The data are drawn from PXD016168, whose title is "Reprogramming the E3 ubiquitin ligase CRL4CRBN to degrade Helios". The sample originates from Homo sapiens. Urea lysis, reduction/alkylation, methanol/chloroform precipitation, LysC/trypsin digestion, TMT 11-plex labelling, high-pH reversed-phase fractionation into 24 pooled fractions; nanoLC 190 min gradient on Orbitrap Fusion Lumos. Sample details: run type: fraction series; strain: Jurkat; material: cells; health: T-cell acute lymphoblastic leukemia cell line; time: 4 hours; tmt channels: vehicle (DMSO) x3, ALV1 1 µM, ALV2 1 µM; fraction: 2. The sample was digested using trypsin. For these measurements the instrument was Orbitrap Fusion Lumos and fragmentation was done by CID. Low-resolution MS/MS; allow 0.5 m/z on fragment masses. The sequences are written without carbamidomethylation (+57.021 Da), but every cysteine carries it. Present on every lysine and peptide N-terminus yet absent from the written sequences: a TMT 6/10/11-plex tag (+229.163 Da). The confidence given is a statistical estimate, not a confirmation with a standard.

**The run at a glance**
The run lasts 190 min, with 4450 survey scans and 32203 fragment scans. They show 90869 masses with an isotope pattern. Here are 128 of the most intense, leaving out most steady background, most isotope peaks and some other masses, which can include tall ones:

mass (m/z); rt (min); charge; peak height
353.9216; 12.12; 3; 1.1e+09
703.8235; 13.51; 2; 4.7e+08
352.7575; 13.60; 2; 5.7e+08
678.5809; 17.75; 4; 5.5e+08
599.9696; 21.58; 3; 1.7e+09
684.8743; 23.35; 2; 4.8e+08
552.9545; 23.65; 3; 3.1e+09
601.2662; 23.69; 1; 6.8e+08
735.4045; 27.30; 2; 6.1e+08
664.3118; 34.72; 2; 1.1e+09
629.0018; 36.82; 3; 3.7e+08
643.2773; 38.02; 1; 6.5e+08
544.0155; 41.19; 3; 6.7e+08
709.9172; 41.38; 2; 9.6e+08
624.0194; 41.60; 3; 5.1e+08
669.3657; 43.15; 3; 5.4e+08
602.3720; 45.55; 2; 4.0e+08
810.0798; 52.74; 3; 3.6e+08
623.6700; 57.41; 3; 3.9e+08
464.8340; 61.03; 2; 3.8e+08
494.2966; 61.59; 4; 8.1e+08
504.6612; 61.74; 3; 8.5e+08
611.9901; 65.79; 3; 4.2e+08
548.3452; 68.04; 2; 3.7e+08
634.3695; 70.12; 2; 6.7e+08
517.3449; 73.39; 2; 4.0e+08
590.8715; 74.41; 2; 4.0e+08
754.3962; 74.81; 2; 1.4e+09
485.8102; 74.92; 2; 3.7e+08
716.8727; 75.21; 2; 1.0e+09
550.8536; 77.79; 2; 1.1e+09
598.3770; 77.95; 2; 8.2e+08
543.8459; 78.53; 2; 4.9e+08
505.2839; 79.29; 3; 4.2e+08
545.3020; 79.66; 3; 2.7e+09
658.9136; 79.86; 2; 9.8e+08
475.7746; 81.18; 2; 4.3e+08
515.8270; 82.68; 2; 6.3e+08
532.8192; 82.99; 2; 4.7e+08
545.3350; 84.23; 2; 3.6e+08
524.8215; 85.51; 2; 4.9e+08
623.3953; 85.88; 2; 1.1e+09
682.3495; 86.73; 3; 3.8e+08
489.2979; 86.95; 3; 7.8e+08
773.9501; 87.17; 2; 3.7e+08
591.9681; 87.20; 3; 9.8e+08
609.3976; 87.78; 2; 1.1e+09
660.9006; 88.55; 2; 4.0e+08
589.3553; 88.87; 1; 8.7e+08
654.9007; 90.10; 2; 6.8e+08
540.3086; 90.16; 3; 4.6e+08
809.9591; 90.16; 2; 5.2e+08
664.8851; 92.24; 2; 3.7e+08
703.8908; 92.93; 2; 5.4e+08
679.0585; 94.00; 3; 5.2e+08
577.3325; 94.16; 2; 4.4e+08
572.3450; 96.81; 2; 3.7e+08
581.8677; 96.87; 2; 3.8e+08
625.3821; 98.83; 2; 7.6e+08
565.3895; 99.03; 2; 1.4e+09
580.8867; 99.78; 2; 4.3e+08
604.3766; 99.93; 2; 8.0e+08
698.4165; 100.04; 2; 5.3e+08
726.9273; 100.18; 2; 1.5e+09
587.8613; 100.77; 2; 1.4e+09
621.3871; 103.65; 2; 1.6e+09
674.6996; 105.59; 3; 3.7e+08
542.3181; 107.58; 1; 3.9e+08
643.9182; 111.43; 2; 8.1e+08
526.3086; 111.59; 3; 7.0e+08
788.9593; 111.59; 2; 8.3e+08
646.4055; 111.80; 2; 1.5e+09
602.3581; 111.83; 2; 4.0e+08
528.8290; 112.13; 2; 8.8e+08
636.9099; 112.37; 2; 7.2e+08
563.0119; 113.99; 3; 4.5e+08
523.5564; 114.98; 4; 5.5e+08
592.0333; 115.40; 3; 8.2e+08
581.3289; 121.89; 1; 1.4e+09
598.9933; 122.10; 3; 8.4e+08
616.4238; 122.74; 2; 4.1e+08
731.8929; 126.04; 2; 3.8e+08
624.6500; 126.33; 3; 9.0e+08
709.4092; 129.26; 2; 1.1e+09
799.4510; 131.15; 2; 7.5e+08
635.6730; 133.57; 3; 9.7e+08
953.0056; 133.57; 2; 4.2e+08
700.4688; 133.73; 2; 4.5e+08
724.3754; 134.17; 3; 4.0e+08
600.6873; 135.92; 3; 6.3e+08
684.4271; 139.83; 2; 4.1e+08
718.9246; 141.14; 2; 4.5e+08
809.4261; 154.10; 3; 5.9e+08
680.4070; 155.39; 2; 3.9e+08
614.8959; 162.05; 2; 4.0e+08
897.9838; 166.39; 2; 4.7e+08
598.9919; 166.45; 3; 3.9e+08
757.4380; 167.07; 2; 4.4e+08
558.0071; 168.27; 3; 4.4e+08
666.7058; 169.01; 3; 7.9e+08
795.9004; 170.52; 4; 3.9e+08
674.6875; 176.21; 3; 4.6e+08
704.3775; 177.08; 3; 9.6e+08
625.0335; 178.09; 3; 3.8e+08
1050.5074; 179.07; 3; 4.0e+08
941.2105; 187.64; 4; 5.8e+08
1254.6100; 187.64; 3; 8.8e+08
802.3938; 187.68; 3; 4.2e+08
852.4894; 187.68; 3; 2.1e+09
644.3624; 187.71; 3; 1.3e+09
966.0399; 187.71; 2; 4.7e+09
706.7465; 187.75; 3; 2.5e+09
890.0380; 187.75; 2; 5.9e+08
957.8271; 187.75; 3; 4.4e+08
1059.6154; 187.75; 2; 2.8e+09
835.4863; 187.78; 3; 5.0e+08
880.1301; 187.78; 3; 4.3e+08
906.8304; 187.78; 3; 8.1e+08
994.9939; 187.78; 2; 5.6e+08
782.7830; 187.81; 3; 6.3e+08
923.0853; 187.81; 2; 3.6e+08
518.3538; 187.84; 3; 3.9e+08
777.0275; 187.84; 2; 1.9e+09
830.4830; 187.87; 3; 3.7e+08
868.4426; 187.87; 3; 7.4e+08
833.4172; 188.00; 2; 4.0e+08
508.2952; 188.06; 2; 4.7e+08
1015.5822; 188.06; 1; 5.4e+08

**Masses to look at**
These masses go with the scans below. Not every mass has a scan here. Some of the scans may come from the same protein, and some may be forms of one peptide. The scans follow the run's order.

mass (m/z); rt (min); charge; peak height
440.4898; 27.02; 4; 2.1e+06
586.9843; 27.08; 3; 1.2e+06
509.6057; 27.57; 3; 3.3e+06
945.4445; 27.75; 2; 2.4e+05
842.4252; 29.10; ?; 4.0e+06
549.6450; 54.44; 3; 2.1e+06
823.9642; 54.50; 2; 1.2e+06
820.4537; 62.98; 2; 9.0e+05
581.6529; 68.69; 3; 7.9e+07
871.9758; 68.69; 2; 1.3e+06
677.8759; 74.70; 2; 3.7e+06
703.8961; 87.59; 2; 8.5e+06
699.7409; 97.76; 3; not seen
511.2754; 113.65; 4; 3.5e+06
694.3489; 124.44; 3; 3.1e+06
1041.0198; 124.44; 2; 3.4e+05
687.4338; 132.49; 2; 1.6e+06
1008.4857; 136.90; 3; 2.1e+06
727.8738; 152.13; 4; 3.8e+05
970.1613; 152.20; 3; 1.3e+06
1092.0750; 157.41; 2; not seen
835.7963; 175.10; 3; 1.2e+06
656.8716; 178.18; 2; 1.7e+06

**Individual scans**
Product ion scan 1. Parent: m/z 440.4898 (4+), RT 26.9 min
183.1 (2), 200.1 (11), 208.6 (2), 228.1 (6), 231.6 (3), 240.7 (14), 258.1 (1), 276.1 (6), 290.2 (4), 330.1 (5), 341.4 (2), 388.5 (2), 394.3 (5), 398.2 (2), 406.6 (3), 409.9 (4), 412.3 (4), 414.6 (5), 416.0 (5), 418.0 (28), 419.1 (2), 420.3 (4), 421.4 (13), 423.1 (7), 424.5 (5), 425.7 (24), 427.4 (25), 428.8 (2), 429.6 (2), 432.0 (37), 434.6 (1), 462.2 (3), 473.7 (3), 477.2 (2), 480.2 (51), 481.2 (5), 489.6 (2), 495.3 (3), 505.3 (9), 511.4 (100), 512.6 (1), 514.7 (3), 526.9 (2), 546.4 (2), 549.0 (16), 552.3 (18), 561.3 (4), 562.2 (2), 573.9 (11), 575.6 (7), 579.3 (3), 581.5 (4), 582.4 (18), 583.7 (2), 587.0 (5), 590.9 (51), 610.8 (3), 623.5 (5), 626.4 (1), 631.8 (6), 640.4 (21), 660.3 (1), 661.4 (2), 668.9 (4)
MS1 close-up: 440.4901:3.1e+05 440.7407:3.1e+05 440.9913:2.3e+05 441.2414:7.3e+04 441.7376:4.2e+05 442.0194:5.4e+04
Proposed peptide: NLLHVTDTGVGM(ox)TR, very high, 99%
Marked peaks: 240.7: y4++ | 276.1: y2 | 418.0: y8-H2O++ or y8-NH3++ | 423.1: y3 | 462.2: y4-H2O | 480.2: y4 | 481.2: y4 M+1 | 526.9: y10++ | 552.3: b3-H2O | 579.3: y5 | 590.9: b9++ | 640.4: b10++

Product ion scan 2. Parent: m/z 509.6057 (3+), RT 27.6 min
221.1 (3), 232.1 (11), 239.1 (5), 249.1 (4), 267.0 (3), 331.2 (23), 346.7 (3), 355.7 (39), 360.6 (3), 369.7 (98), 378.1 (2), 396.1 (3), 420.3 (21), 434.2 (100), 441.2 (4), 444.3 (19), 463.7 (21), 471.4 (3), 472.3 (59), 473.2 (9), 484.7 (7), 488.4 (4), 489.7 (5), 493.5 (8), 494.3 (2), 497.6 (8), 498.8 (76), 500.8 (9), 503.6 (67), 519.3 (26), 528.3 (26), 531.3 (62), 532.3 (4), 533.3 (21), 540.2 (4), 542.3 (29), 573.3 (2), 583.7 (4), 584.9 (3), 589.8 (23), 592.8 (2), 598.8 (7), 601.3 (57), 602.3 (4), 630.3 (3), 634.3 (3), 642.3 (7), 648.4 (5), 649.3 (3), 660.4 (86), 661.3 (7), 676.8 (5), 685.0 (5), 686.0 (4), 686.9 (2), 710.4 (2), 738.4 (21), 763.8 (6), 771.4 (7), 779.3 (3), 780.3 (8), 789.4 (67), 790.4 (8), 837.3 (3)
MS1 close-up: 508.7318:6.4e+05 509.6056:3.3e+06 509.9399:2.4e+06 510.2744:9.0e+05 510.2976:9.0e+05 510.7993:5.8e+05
Proposed peptide: LEEHEESLVGR, very high, 99%
Marked peaks: 232.1: y2 | 331.2: y3 | 369.7: b4++ | 434.2: b5++ | 444.3: y4 | 463.7: y8++ | 472.3: b2 | 473.2: b2 M+1 | 498.8: b6++ | 503.6: precursor-H2O+++ | 519.3: y9-H2O++ | 528.3: y9++ | 531.3: y5 | 532.3: y5 M+1 | 533.3: b7-H2O++ | 542.3: b7++ | 573.3: a3 | 589.8: b8-H2O++ | 592.8: y10++ | 598.8: b8++ | 601.3: b3 | 602.3: b3 M+1 | 648.4: b9++ | 660.4: y6 | 661.3: y6 M+1 | 738.4: b4 | 771.4: y7-H2O | 789.4: y7 | 790.4: y7 M+1

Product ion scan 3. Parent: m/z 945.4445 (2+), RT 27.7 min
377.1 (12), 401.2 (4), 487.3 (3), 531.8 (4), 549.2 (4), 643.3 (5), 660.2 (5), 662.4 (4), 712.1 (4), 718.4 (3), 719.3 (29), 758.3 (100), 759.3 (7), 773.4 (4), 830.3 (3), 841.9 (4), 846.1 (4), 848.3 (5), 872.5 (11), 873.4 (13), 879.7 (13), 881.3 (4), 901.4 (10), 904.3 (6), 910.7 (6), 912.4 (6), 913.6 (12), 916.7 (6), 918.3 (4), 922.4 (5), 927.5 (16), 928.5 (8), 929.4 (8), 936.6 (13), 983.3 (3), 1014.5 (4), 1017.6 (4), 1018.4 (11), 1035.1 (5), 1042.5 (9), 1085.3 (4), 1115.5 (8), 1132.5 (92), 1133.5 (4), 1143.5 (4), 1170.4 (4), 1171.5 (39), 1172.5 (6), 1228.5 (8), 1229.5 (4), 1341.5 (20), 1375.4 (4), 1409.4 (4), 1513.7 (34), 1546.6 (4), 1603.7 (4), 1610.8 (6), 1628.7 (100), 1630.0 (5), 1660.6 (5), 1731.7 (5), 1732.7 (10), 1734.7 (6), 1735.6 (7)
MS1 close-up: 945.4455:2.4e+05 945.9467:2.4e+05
Proposed peptide: GGGGGQDNGLEGLGN(deam)DSR, very high, 99%
Marked peaks: 377.1: y3 | 401.2: b3 | 487.3: a5 | 549.2: y5 | 643.3: b6 | 662.4: y6 | 719.3: y7 | 758.3: b7 | 759.3: b7 M+1 | 830.3: y8-H2O | 848.3: y8 | 872.5: b8 | 901.4: a9 | 912.4: b9-NH3 | 929.4: b9 | 936.6: precursor-H2O++ | 1014.5: a10 | 1018.4: y10 | 1042.5: b10 | 1115.5: y11-NH3 | 1132.5: y11 | 1133.5: y11 M+1 | 1143.5: a11 | 1171.5: b11 | 1172.5: b11 M+1 | 1228.5: b12 | 1341.5: b13 | 1375.4: y13 | 1513.7: b15 | 1546.6: y16 | 1603.7: y17 | 1610.8: b16-H2O | 1628.7: b16

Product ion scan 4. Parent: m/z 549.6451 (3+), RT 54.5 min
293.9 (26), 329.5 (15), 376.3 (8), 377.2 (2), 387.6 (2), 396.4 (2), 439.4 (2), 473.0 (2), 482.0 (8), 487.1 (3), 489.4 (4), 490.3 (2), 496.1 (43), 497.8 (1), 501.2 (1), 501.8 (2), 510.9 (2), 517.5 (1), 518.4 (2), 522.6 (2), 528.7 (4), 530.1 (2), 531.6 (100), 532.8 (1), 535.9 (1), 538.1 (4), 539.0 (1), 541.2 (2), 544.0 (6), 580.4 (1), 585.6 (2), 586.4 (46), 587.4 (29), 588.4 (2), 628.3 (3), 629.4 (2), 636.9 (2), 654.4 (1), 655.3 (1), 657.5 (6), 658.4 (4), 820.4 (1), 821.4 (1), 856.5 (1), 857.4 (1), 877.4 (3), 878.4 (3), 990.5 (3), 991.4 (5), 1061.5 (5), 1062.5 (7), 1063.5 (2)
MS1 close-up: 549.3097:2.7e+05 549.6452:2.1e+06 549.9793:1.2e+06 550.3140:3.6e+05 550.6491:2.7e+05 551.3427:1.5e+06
Proposed peptide: QM(ox)EGEGIAPIK, very high, 99%
Marked peaks: 293.9: y3++ | 329.5: y4++ | 376.3: y1 | 377.2: y1 M+1 | 439.4: b6++ | 489.4: y2 | 496.1: b7++ | 531.6: b8++ | 586.4: y3 | 657.5: y4 | 820.4: b5 | 877.4: b6 | 990.5: b7 | 1061.5: b8

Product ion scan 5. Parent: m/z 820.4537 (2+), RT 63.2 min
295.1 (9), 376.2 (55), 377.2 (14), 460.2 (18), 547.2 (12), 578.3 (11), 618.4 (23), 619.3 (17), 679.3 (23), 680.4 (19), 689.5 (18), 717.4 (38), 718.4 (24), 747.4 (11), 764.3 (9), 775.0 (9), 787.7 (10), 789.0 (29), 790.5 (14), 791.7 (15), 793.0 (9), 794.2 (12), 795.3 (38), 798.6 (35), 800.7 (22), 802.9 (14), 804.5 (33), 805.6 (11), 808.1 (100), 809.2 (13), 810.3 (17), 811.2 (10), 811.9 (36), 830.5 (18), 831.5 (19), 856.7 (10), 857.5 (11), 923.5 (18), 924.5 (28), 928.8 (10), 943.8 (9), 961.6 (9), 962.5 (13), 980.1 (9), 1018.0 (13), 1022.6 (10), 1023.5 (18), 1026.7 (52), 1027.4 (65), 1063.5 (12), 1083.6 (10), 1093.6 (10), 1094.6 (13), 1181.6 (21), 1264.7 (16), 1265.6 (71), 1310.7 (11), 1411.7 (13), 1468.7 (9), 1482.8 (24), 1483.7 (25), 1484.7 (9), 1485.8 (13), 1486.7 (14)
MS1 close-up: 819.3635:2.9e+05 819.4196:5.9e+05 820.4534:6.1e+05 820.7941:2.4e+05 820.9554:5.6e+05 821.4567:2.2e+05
Proposed peptide: TESAVLMTSDK, very high, 99%
Marked peaks: 376.2: y1 | 377.2: y1 M+1 | 460.2: b2 | 547.2: b3 | 578.3: y3 | 618.4: b4 | 679.3: y4 | 717.4: b5 | 810.3: y5 | 811.2: y5 M+1 | 811.9: precursor-H2O++ | 830.5: b6 | 923.5: y6 | 961.6: b7 | 1022.6: y7 | 1093.6: y8 | 1264.7: b10

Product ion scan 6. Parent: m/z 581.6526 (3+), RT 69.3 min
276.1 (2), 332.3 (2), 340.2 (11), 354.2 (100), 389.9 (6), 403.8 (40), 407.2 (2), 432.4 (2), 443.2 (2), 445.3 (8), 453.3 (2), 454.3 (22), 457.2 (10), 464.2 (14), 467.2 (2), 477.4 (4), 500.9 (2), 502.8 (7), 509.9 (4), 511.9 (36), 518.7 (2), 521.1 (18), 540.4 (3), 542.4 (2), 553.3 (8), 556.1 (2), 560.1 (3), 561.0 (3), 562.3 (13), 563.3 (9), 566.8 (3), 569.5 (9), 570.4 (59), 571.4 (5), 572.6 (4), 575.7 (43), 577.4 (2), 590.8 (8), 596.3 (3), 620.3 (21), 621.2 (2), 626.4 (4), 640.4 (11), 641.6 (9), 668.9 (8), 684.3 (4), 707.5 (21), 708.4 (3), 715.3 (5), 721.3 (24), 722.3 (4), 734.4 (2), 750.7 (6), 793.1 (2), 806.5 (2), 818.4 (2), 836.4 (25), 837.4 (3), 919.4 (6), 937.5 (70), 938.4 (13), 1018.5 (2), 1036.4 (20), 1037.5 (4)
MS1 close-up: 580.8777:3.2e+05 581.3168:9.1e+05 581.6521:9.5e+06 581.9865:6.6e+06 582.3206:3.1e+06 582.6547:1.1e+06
Relative to scan 1, the neutral mass is about 15.99 Da lighter. Recurring here: that scan's b9++, b10++ and y2. Moved by the same mass: scan 1's y3 to 407.2, y4 to 464.2.
Proposed peptide: NLLHVTDTGVGMTR, very high, 99%
Marked peaks: 276.1: y2 | 354.2: b4++ | 403.8: b5++ | 407.2: y3 | 454.3: b6++ | 457.2: b2 | 464.2: y4 | 511.9: b7++ | 542.4: a3 | 553.3: b8-H2O++ or b3-NH3 | 562.3: b8++ | 570.4: b3 | 571.4: b3 M+1 | 575.7: precursor-H2O+++ | 590.8: b9++ | 620.3: y6 | 621.2: y6 M+1 | 640.4: b10++ | 668.9: b11++ | 707.5: b4 | 708.4: b4 M+1 | 721.3: y7 | 722.3: y7 M+1 | 734.4: b12++ | 806.5: b5 | 818.4: y8-H2O | 836.4: y8 | 837.4: y8 M+1 | 919.4: y9-H2O | 937.5: y9 | 938.4: y9 M+1 | 1018.5: y10-H2O | 1036.4: y10 | 1037.5: y10 M+1

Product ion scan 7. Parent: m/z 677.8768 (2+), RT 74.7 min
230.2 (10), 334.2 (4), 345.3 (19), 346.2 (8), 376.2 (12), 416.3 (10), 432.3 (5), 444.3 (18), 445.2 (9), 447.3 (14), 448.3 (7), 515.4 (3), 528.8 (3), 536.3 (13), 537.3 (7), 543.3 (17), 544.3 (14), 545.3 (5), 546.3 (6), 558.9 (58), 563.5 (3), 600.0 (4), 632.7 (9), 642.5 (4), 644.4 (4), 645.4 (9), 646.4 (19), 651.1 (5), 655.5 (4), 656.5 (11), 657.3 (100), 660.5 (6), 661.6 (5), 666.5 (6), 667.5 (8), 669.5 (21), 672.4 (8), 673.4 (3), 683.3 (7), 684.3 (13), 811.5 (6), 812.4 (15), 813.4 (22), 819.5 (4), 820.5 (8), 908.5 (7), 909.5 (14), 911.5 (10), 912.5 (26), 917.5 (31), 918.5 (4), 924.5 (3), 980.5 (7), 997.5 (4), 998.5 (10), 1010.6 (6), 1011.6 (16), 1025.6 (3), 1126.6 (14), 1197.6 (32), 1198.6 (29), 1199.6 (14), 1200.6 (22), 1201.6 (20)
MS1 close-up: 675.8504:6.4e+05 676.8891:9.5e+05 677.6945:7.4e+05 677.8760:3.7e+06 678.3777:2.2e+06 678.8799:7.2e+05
Proposed peptide: DVVEFCK, very high, 99%
Marked peaks: 345.3: b1 | 376.2: y1 | 416.3: a2 | 444.3: b2 | 447.3: y5-H2O++ | 515.4: a3 | 536.3: y2 | 543.3: b3 | 644.4: a4 | 672.4: b4 | 673.4: b4 M+1 | 683.3: y3 | 812.4: y4 | 819.5: b5 | 911.5: y5 | 1010.6: y6

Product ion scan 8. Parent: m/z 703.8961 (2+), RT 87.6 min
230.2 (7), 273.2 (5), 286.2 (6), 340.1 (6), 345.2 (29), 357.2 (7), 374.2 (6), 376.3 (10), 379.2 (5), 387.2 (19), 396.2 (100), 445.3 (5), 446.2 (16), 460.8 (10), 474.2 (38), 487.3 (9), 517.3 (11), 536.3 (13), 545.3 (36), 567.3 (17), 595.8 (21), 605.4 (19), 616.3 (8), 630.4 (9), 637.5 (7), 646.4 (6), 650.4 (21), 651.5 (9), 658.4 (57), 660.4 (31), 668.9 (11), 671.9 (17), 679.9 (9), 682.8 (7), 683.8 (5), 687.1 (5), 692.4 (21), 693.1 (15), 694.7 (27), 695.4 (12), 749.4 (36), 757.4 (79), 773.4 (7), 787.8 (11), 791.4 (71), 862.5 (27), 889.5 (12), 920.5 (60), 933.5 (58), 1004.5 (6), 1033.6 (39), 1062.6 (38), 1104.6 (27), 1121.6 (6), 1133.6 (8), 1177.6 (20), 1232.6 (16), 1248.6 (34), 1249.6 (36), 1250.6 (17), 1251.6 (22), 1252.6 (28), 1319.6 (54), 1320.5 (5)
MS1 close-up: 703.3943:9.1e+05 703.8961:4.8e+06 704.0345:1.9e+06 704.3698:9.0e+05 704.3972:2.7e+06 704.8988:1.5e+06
Proposed peptide: DEAIVYLAQR, very high, 99%
Marked peaks: 286.2: y2-NH3 | 345.2: b1 | 357.2: y3-NH3 | 374.2: y3 | 446.2: a2 | 474.2: b2 | 487.3: y4 | 517.3: a3 | 545.3: b3 | 630.4: a4 | 650.4: y5 | 651.5: y5 M+1 | 658.4: b4 | 694.7: precursor-H2O++ | 749.4: y6 | 757.4: b5 | 862.5: y7 | 920.5: b6 | 933.5: y8 | 1033.6: b7 | 1062.6: y9 | 1104.6: b8 | 1232.6: b9

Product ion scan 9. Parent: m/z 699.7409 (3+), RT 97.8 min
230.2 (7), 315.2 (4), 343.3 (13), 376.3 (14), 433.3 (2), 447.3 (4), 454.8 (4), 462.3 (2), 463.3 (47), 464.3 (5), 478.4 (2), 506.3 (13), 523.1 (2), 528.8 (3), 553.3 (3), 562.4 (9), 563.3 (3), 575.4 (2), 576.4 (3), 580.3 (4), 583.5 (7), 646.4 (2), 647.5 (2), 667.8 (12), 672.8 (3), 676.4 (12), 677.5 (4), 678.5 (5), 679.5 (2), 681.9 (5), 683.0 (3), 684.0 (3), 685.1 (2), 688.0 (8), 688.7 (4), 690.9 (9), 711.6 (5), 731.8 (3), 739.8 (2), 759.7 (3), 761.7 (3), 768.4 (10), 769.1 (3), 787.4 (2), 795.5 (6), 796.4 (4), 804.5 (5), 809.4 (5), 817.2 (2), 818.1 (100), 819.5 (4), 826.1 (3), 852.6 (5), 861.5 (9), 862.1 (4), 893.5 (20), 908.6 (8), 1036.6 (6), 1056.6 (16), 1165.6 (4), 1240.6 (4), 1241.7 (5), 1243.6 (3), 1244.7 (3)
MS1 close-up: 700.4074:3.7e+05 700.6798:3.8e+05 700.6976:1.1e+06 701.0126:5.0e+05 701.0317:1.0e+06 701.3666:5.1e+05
Proposed peptide: LPLNQIQEQQNVSK, very high, 99%
Marked peaks: 315.2: a1 | 343.3: b1 | 376.3: y1 | 463.3: y2 | 464.3: y2 M+1 | 553.3: b3 | 562.4: y3 | 563.3: y3 M+1 | 583.5: b8++ | 676.4: y4 | 677.5: y4 M+1 | 768.4: b11++ | 787.4: y5-NH3 | 795.5: b5 | 804.5: y5 | 818.1: b12++ | 861.5: b13++ | 908.6: b6 | 1036.6: b7 | 1165.6: b8

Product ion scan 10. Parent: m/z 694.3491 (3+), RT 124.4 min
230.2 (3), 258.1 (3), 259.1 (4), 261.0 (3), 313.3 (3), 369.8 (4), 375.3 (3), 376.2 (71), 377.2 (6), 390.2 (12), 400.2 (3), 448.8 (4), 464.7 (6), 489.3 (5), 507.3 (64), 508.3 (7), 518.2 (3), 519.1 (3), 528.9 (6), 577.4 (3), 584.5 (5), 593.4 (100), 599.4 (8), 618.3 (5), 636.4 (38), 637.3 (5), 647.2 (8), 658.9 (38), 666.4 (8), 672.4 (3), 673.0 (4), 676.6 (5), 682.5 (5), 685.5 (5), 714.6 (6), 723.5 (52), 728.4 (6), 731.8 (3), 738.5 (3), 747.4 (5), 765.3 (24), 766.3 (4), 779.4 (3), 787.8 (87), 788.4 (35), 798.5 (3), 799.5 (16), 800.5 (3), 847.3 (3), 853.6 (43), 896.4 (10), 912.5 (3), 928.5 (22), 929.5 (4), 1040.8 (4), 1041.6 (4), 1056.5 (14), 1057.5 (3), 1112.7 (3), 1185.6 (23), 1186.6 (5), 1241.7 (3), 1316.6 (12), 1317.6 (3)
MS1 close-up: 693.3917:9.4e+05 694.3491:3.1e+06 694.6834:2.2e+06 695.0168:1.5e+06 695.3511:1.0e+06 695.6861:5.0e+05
Proposed peptide: QLQEAEQEMEEMK, very high, 99%
Marked peaks: 376.2: y1 | 377.2: y1 M+1 | 448.8: y5++ | 464.7: b6++ | 489.3: y2-H2O | 507.3: y2 | 508.3: y2 M+1 | 528.9: b7++ | 577.4: y7++ | 593.4: b8++ | 599.4: b3 | 618.3: y3-H2O | 636.4: y3 | 637.3: y3 M+1 | 658.9: b9++ | 723.5: b10++ | 728.4: b4 | 747.4: y4-H2O | 765.3: y4 | 766.3: y4 M+1 | 787.8: b11++ | 799.5: b5 | 800.5: b5 M+1 | 853.6: b12++ | 896.4: y5 | 928.5: b6 | 929.5: b6 M+1 | 1056.5: b7 | 1057.5: b7 M+1 | 1185.6: b8 | 1186.6: b8 M+1 | 1316.6: b9 | 1317.6: b9 M+1

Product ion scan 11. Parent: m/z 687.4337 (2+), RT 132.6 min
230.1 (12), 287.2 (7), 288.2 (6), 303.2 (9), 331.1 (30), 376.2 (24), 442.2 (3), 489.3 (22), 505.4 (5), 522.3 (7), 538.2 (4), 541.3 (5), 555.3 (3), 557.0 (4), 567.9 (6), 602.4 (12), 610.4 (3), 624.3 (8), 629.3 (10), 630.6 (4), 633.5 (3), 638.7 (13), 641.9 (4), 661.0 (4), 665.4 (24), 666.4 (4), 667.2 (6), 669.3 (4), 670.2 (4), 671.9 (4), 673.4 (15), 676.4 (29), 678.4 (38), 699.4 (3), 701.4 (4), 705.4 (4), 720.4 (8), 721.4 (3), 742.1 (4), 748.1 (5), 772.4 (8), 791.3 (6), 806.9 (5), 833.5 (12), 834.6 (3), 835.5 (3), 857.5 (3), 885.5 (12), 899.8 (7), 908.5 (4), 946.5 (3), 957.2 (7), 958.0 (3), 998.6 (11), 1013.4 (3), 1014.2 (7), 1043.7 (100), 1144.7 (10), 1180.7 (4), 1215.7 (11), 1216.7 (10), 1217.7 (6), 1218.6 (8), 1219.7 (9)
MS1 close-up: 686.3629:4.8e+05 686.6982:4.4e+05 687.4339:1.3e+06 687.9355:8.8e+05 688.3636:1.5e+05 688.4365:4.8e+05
Proposed peptide: TPLCAILK, very high, 99%
Marked peaks: 303.2: a1 | 331.1: b1 | 376.2: y1 | 489.3: y2 | 522.3: y7++ | 541.3: b3 | 602.4: y3 | 673.4: y4 | 678.4: precursor-H2O++ | 701.4: b4 | 772.4: b5 | 833.5: y5 | 834.6: y5 M+1 | 857.5: a6 | 885.5: b6 | 946.5: y6 | 998.6: b7 | 1043.7: y7

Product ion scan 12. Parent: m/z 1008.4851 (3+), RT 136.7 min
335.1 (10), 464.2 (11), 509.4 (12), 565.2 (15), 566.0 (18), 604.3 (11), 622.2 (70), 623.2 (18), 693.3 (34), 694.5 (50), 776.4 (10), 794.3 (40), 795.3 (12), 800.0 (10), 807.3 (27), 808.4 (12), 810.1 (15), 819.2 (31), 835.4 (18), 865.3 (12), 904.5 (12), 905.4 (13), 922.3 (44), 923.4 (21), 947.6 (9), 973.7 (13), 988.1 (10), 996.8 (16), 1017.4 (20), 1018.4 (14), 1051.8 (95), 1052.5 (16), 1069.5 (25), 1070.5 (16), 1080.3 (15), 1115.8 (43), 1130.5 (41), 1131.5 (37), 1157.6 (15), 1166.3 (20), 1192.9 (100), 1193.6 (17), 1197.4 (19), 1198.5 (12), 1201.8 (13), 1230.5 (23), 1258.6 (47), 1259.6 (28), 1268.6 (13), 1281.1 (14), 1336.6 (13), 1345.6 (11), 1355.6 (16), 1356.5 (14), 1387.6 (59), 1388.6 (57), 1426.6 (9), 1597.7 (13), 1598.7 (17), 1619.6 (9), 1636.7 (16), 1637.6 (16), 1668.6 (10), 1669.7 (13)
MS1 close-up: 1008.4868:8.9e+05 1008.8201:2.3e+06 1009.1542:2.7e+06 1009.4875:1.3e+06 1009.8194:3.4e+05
Proposed peptide: SSECNPLLQEPIASAQFGATAGTECR, very high, 99%
Marked peaks: 335.1: y2 | 464.2: y3 | 509.4: b7++ | 565.2: y4 | 604.3: y5-H2O | 622.2: y5 | 623.2: y5 M+1 | 693.3: y6 or b4 | 694.5: b10++ | 794.3: y7 | 795.3: y7 M+1 | 807.3: b5 | 808.4: b5 M+1 | 819.2: y16++ | 835.4: b13++ | 865.3: y8 | 922.3: y9 | 923.4: y9 M+1 | 947.6: y18++ | 1017.4: b7 | 1018.4: b7 M+1 | 1051.8: b17++ | 1069.5: y10 | 1070.5: y10 M+1 | 1080.3: b18++ | 1115.8: b19++ | 1130.5: b8 | 1131.5: b8 M+1 | 1166.3: y22++ or b20++ | 1192.9: b21-H2O++ | 1197.4: y11 | 1198.5: y11 M+1 | 1201.8: b21++ | 1230.5: b22++ or a9 | 1258.6: b9 | 1259.6: b9 M+1 | 1268.6: y12 | 1281.1: b23++ | 1355.6: y13 | 1356.5: y13 M+1 | 1387.6: b10 | 1388.6: b10 M+1 | 1426.6: y14 | 1597.7: b12 | 1636.7: y16 | 1637.6: y16 M+1

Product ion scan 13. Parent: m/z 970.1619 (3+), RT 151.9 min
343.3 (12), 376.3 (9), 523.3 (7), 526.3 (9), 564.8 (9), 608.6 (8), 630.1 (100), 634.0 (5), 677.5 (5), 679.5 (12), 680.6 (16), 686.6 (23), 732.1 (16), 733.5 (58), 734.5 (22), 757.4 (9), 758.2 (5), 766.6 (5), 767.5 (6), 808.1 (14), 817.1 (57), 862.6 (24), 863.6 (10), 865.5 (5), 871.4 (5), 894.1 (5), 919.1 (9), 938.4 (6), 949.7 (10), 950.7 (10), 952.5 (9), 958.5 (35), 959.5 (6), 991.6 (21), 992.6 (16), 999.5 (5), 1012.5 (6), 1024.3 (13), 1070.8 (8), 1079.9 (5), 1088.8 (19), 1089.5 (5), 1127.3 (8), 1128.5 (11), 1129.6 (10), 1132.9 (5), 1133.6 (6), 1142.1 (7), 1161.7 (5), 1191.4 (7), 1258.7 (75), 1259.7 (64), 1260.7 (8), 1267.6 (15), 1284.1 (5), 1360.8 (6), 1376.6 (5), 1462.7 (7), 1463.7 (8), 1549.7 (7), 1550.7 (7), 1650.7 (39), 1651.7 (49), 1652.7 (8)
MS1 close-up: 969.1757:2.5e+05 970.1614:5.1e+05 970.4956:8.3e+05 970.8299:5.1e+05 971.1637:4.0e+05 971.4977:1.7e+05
Proposed peptide: LPSTDQQESCSSTPGLEEPLFK, very high, 99%
Marked peaks: 343.3: b1 | 376.3: y1 | 523.3: y2 | 564.8: b8++ | 608.6: b9++ | 630.1: y9++ | 680.6: y10++ | 732.1: b11++ | 733.5: y4 | 734.5: y4 M+1 | 767.5: y12++ | 817.1: b13-H2O++ | 862.6: y5 | 863.6: y5 M+1 | 865.5: b14-H2O++ | 871.4: b6 | 894.1: b15-H2O++ | 991.6: y6 | 992.6: y6 M+1 | 999.5: b7 | 1024.3: b17++ | 1088.8: b18++ | 1128.5: b8 | 1129.6: b8 M+1 | 1161.7: y8 | 1258.7: y9 | 1259.7: y9 M+1 | 1267.6: b21++ | 1284.1: y21++ | 1462.7: b11 | 1463.7: b11 M+1 | 1549.7: b12 | 1550.7: b12 M+1 | 1650.7: b13 | 1651.7: b13 M+1

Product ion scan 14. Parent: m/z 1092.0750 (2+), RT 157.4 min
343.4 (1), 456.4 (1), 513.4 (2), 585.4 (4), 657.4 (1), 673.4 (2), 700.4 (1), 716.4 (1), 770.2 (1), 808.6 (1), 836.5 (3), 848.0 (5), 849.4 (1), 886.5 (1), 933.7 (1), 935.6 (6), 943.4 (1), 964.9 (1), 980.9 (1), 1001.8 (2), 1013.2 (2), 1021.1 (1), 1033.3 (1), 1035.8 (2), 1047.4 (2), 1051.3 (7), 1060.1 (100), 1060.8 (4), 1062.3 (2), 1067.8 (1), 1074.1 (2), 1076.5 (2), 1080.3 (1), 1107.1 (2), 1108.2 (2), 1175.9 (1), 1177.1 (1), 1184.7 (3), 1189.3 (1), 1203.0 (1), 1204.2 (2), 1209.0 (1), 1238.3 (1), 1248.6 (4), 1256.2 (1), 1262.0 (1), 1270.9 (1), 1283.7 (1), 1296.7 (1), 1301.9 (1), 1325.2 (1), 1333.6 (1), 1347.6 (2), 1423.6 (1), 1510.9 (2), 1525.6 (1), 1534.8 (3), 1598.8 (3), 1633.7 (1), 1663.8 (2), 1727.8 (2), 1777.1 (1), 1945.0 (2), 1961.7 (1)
Proposed peptide: LIGCYVGNTM(ox)EDVVLVR, high, 90%
Marked peaks: 585.4: y5 | 673.4: b4 | 836.5: b5 | 935.6: b6 | 1248.6: y11 | 1598.8: b12 | 1727.8: y15

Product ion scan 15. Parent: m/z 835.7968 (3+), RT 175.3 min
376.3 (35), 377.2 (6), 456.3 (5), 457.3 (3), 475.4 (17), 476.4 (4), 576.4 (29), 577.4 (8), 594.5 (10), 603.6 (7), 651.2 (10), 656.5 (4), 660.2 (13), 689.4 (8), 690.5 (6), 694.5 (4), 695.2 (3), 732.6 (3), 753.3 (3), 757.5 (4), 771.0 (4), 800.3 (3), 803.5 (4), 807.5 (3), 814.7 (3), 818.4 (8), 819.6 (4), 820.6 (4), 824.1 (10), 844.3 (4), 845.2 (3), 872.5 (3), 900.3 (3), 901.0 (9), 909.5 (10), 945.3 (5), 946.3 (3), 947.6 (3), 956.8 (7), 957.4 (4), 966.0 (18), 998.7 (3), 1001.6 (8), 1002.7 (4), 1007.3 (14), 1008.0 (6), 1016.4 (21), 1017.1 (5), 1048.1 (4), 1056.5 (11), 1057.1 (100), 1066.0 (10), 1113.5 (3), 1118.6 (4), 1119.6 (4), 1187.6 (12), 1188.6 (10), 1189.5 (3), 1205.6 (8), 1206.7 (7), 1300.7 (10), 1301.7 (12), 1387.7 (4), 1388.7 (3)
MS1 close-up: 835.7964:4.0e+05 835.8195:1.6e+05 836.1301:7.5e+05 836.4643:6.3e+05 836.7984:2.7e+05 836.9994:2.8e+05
Proposed peptide: LISLTDEN(deam)ALSGNEELTVK, high, 95%
Marked peaks: 376.3: y1 | 377.2: y1 M+1 | 456.3: b2 | 475.4: y2 | 476.4: y2 M+1 | 576.4: y3 | 577.4: y3 M+1 | 594.5: b9++ or y9-H2O++ | 651.2: b10++ or y10-H2O++ | 656.5: b4 | 660.2: y10++ | 689.4: y4 | 694.5: b11++ | 757.5: b5 | 771.0: b13-H2O++ | 818.4: y5 | 872.5: b6 | 909.5: b15++ | 947.6: y6 | 1001.6: b7 | 1002.7: b7 M+1 | 1016.4: b17++ or y17-H2O++ | 1056.5: b18-H2O++ | 1066.0: b18++ | 1118.6: y8 | 1187.6: b9 | 1188.6: b9 M+1 | 1205.6: y9 | 1206.7: y9 M+1 | 1300.7: b10 | 1301.7: y10-NH3 | 1387.7: b11 | 1388.7: b11 M+1

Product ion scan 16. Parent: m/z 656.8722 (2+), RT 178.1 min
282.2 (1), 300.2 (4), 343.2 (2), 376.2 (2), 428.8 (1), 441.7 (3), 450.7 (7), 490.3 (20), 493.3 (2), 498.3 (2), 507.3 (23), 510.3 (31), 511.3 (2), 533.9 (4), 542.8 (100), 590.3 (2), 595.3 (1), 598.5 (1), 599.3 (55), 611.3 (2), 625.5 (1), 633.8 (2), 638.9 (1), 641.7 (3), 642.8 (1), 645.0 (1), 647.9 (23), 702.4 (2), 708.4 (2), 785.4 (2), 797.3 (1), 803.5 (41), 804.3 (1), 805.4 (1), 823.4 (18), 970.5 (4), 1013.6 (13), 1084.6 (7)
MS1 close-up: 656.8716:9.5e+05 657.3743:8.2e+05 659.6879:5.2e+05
Proposed peptide: none found

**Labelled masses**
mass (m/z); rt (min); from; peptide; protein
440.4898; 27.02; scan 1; NLLHVTDTGVGM(ox)TR; HSP90B1
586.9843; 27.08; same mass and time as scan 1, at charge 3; NLLHVTDTGVGM(ox)TR; HSP90B1
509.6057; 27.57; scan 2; LEEHEESLVGR; GOLGB1
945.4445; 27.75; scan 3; GGGGGQDNGLEGLGN(deam)DSR; SNRNP70
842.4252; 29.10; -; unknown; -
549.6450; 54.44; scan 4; QM(ox)EGEGIAPIK; GOLGB1
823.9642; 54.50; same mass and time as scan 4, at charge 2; QM(ox)EGEGIAPIK; GOLGB1
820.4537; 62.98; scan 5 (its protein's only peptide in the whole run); TESAVLMTSDK; NR2C1 (rests on one peptide)
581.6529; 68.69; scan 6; NLLHVTDTGVGMTR; HSP90B1
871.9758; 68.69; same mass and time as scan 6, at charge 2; NLLHVTDTGVGMTR; HSP90B1
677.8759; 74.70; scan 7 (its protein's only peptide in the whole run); DVVEFCK; PPP1R13B (rests on one peptide)
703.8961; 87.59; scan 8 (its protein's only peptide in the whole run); DEAIVYLAQR; FBXL15 (rests on one peptide)
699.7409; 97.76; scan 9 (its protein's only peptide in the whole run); LPLNQIQEQQNVSK; TSHZ1 (rests on one peptide)
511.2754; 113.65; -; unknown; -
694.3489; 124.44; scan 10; QLQEAEQEMEEMK; GOLGB1
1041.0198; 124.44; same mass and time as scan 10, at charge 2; QLQEAEQEMEEMK; GOLGB1
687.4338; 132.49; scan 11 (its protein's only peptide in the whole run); TPLCAILK; POT1 (rests on one peptide)
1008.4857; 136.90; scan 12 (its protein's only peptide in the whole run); SSECNPLLQEPIASAQFGATAGTECR; MBD4 (rests on one peptide)
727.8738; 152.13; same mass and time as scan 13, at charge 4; LPSTDQQESCSSTPGLEEPLFK; GOLGB1
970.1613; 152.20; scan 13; LPSTDQQESCSSTPGLEEPLFK; GOLGB1
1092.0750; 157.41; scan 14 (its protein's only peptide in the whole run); LIGCYVGNTM(ox)EDVVLVR; ETNK1 (rests on one peptide)
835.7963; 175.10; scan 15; LISLTDEN(deam)ALSGNEELTVK; HSP90B1
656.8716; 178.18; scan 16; unknown; -

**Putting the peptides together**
- Scans 1, 6 and 15: 2 peptides of Endoplasmin (HSP90B1, P14625). These scans cover residues 117-135 and 143-156 of its 803 residues.
- Scans 2, 4, 10 and 13: 4 peptides of Golgin subfamily B member 1 (GOLGB1, Q14789). These scans cover residues 261-271, 600-610, 1248-1269 and 1663-1675 of its 3259 residues.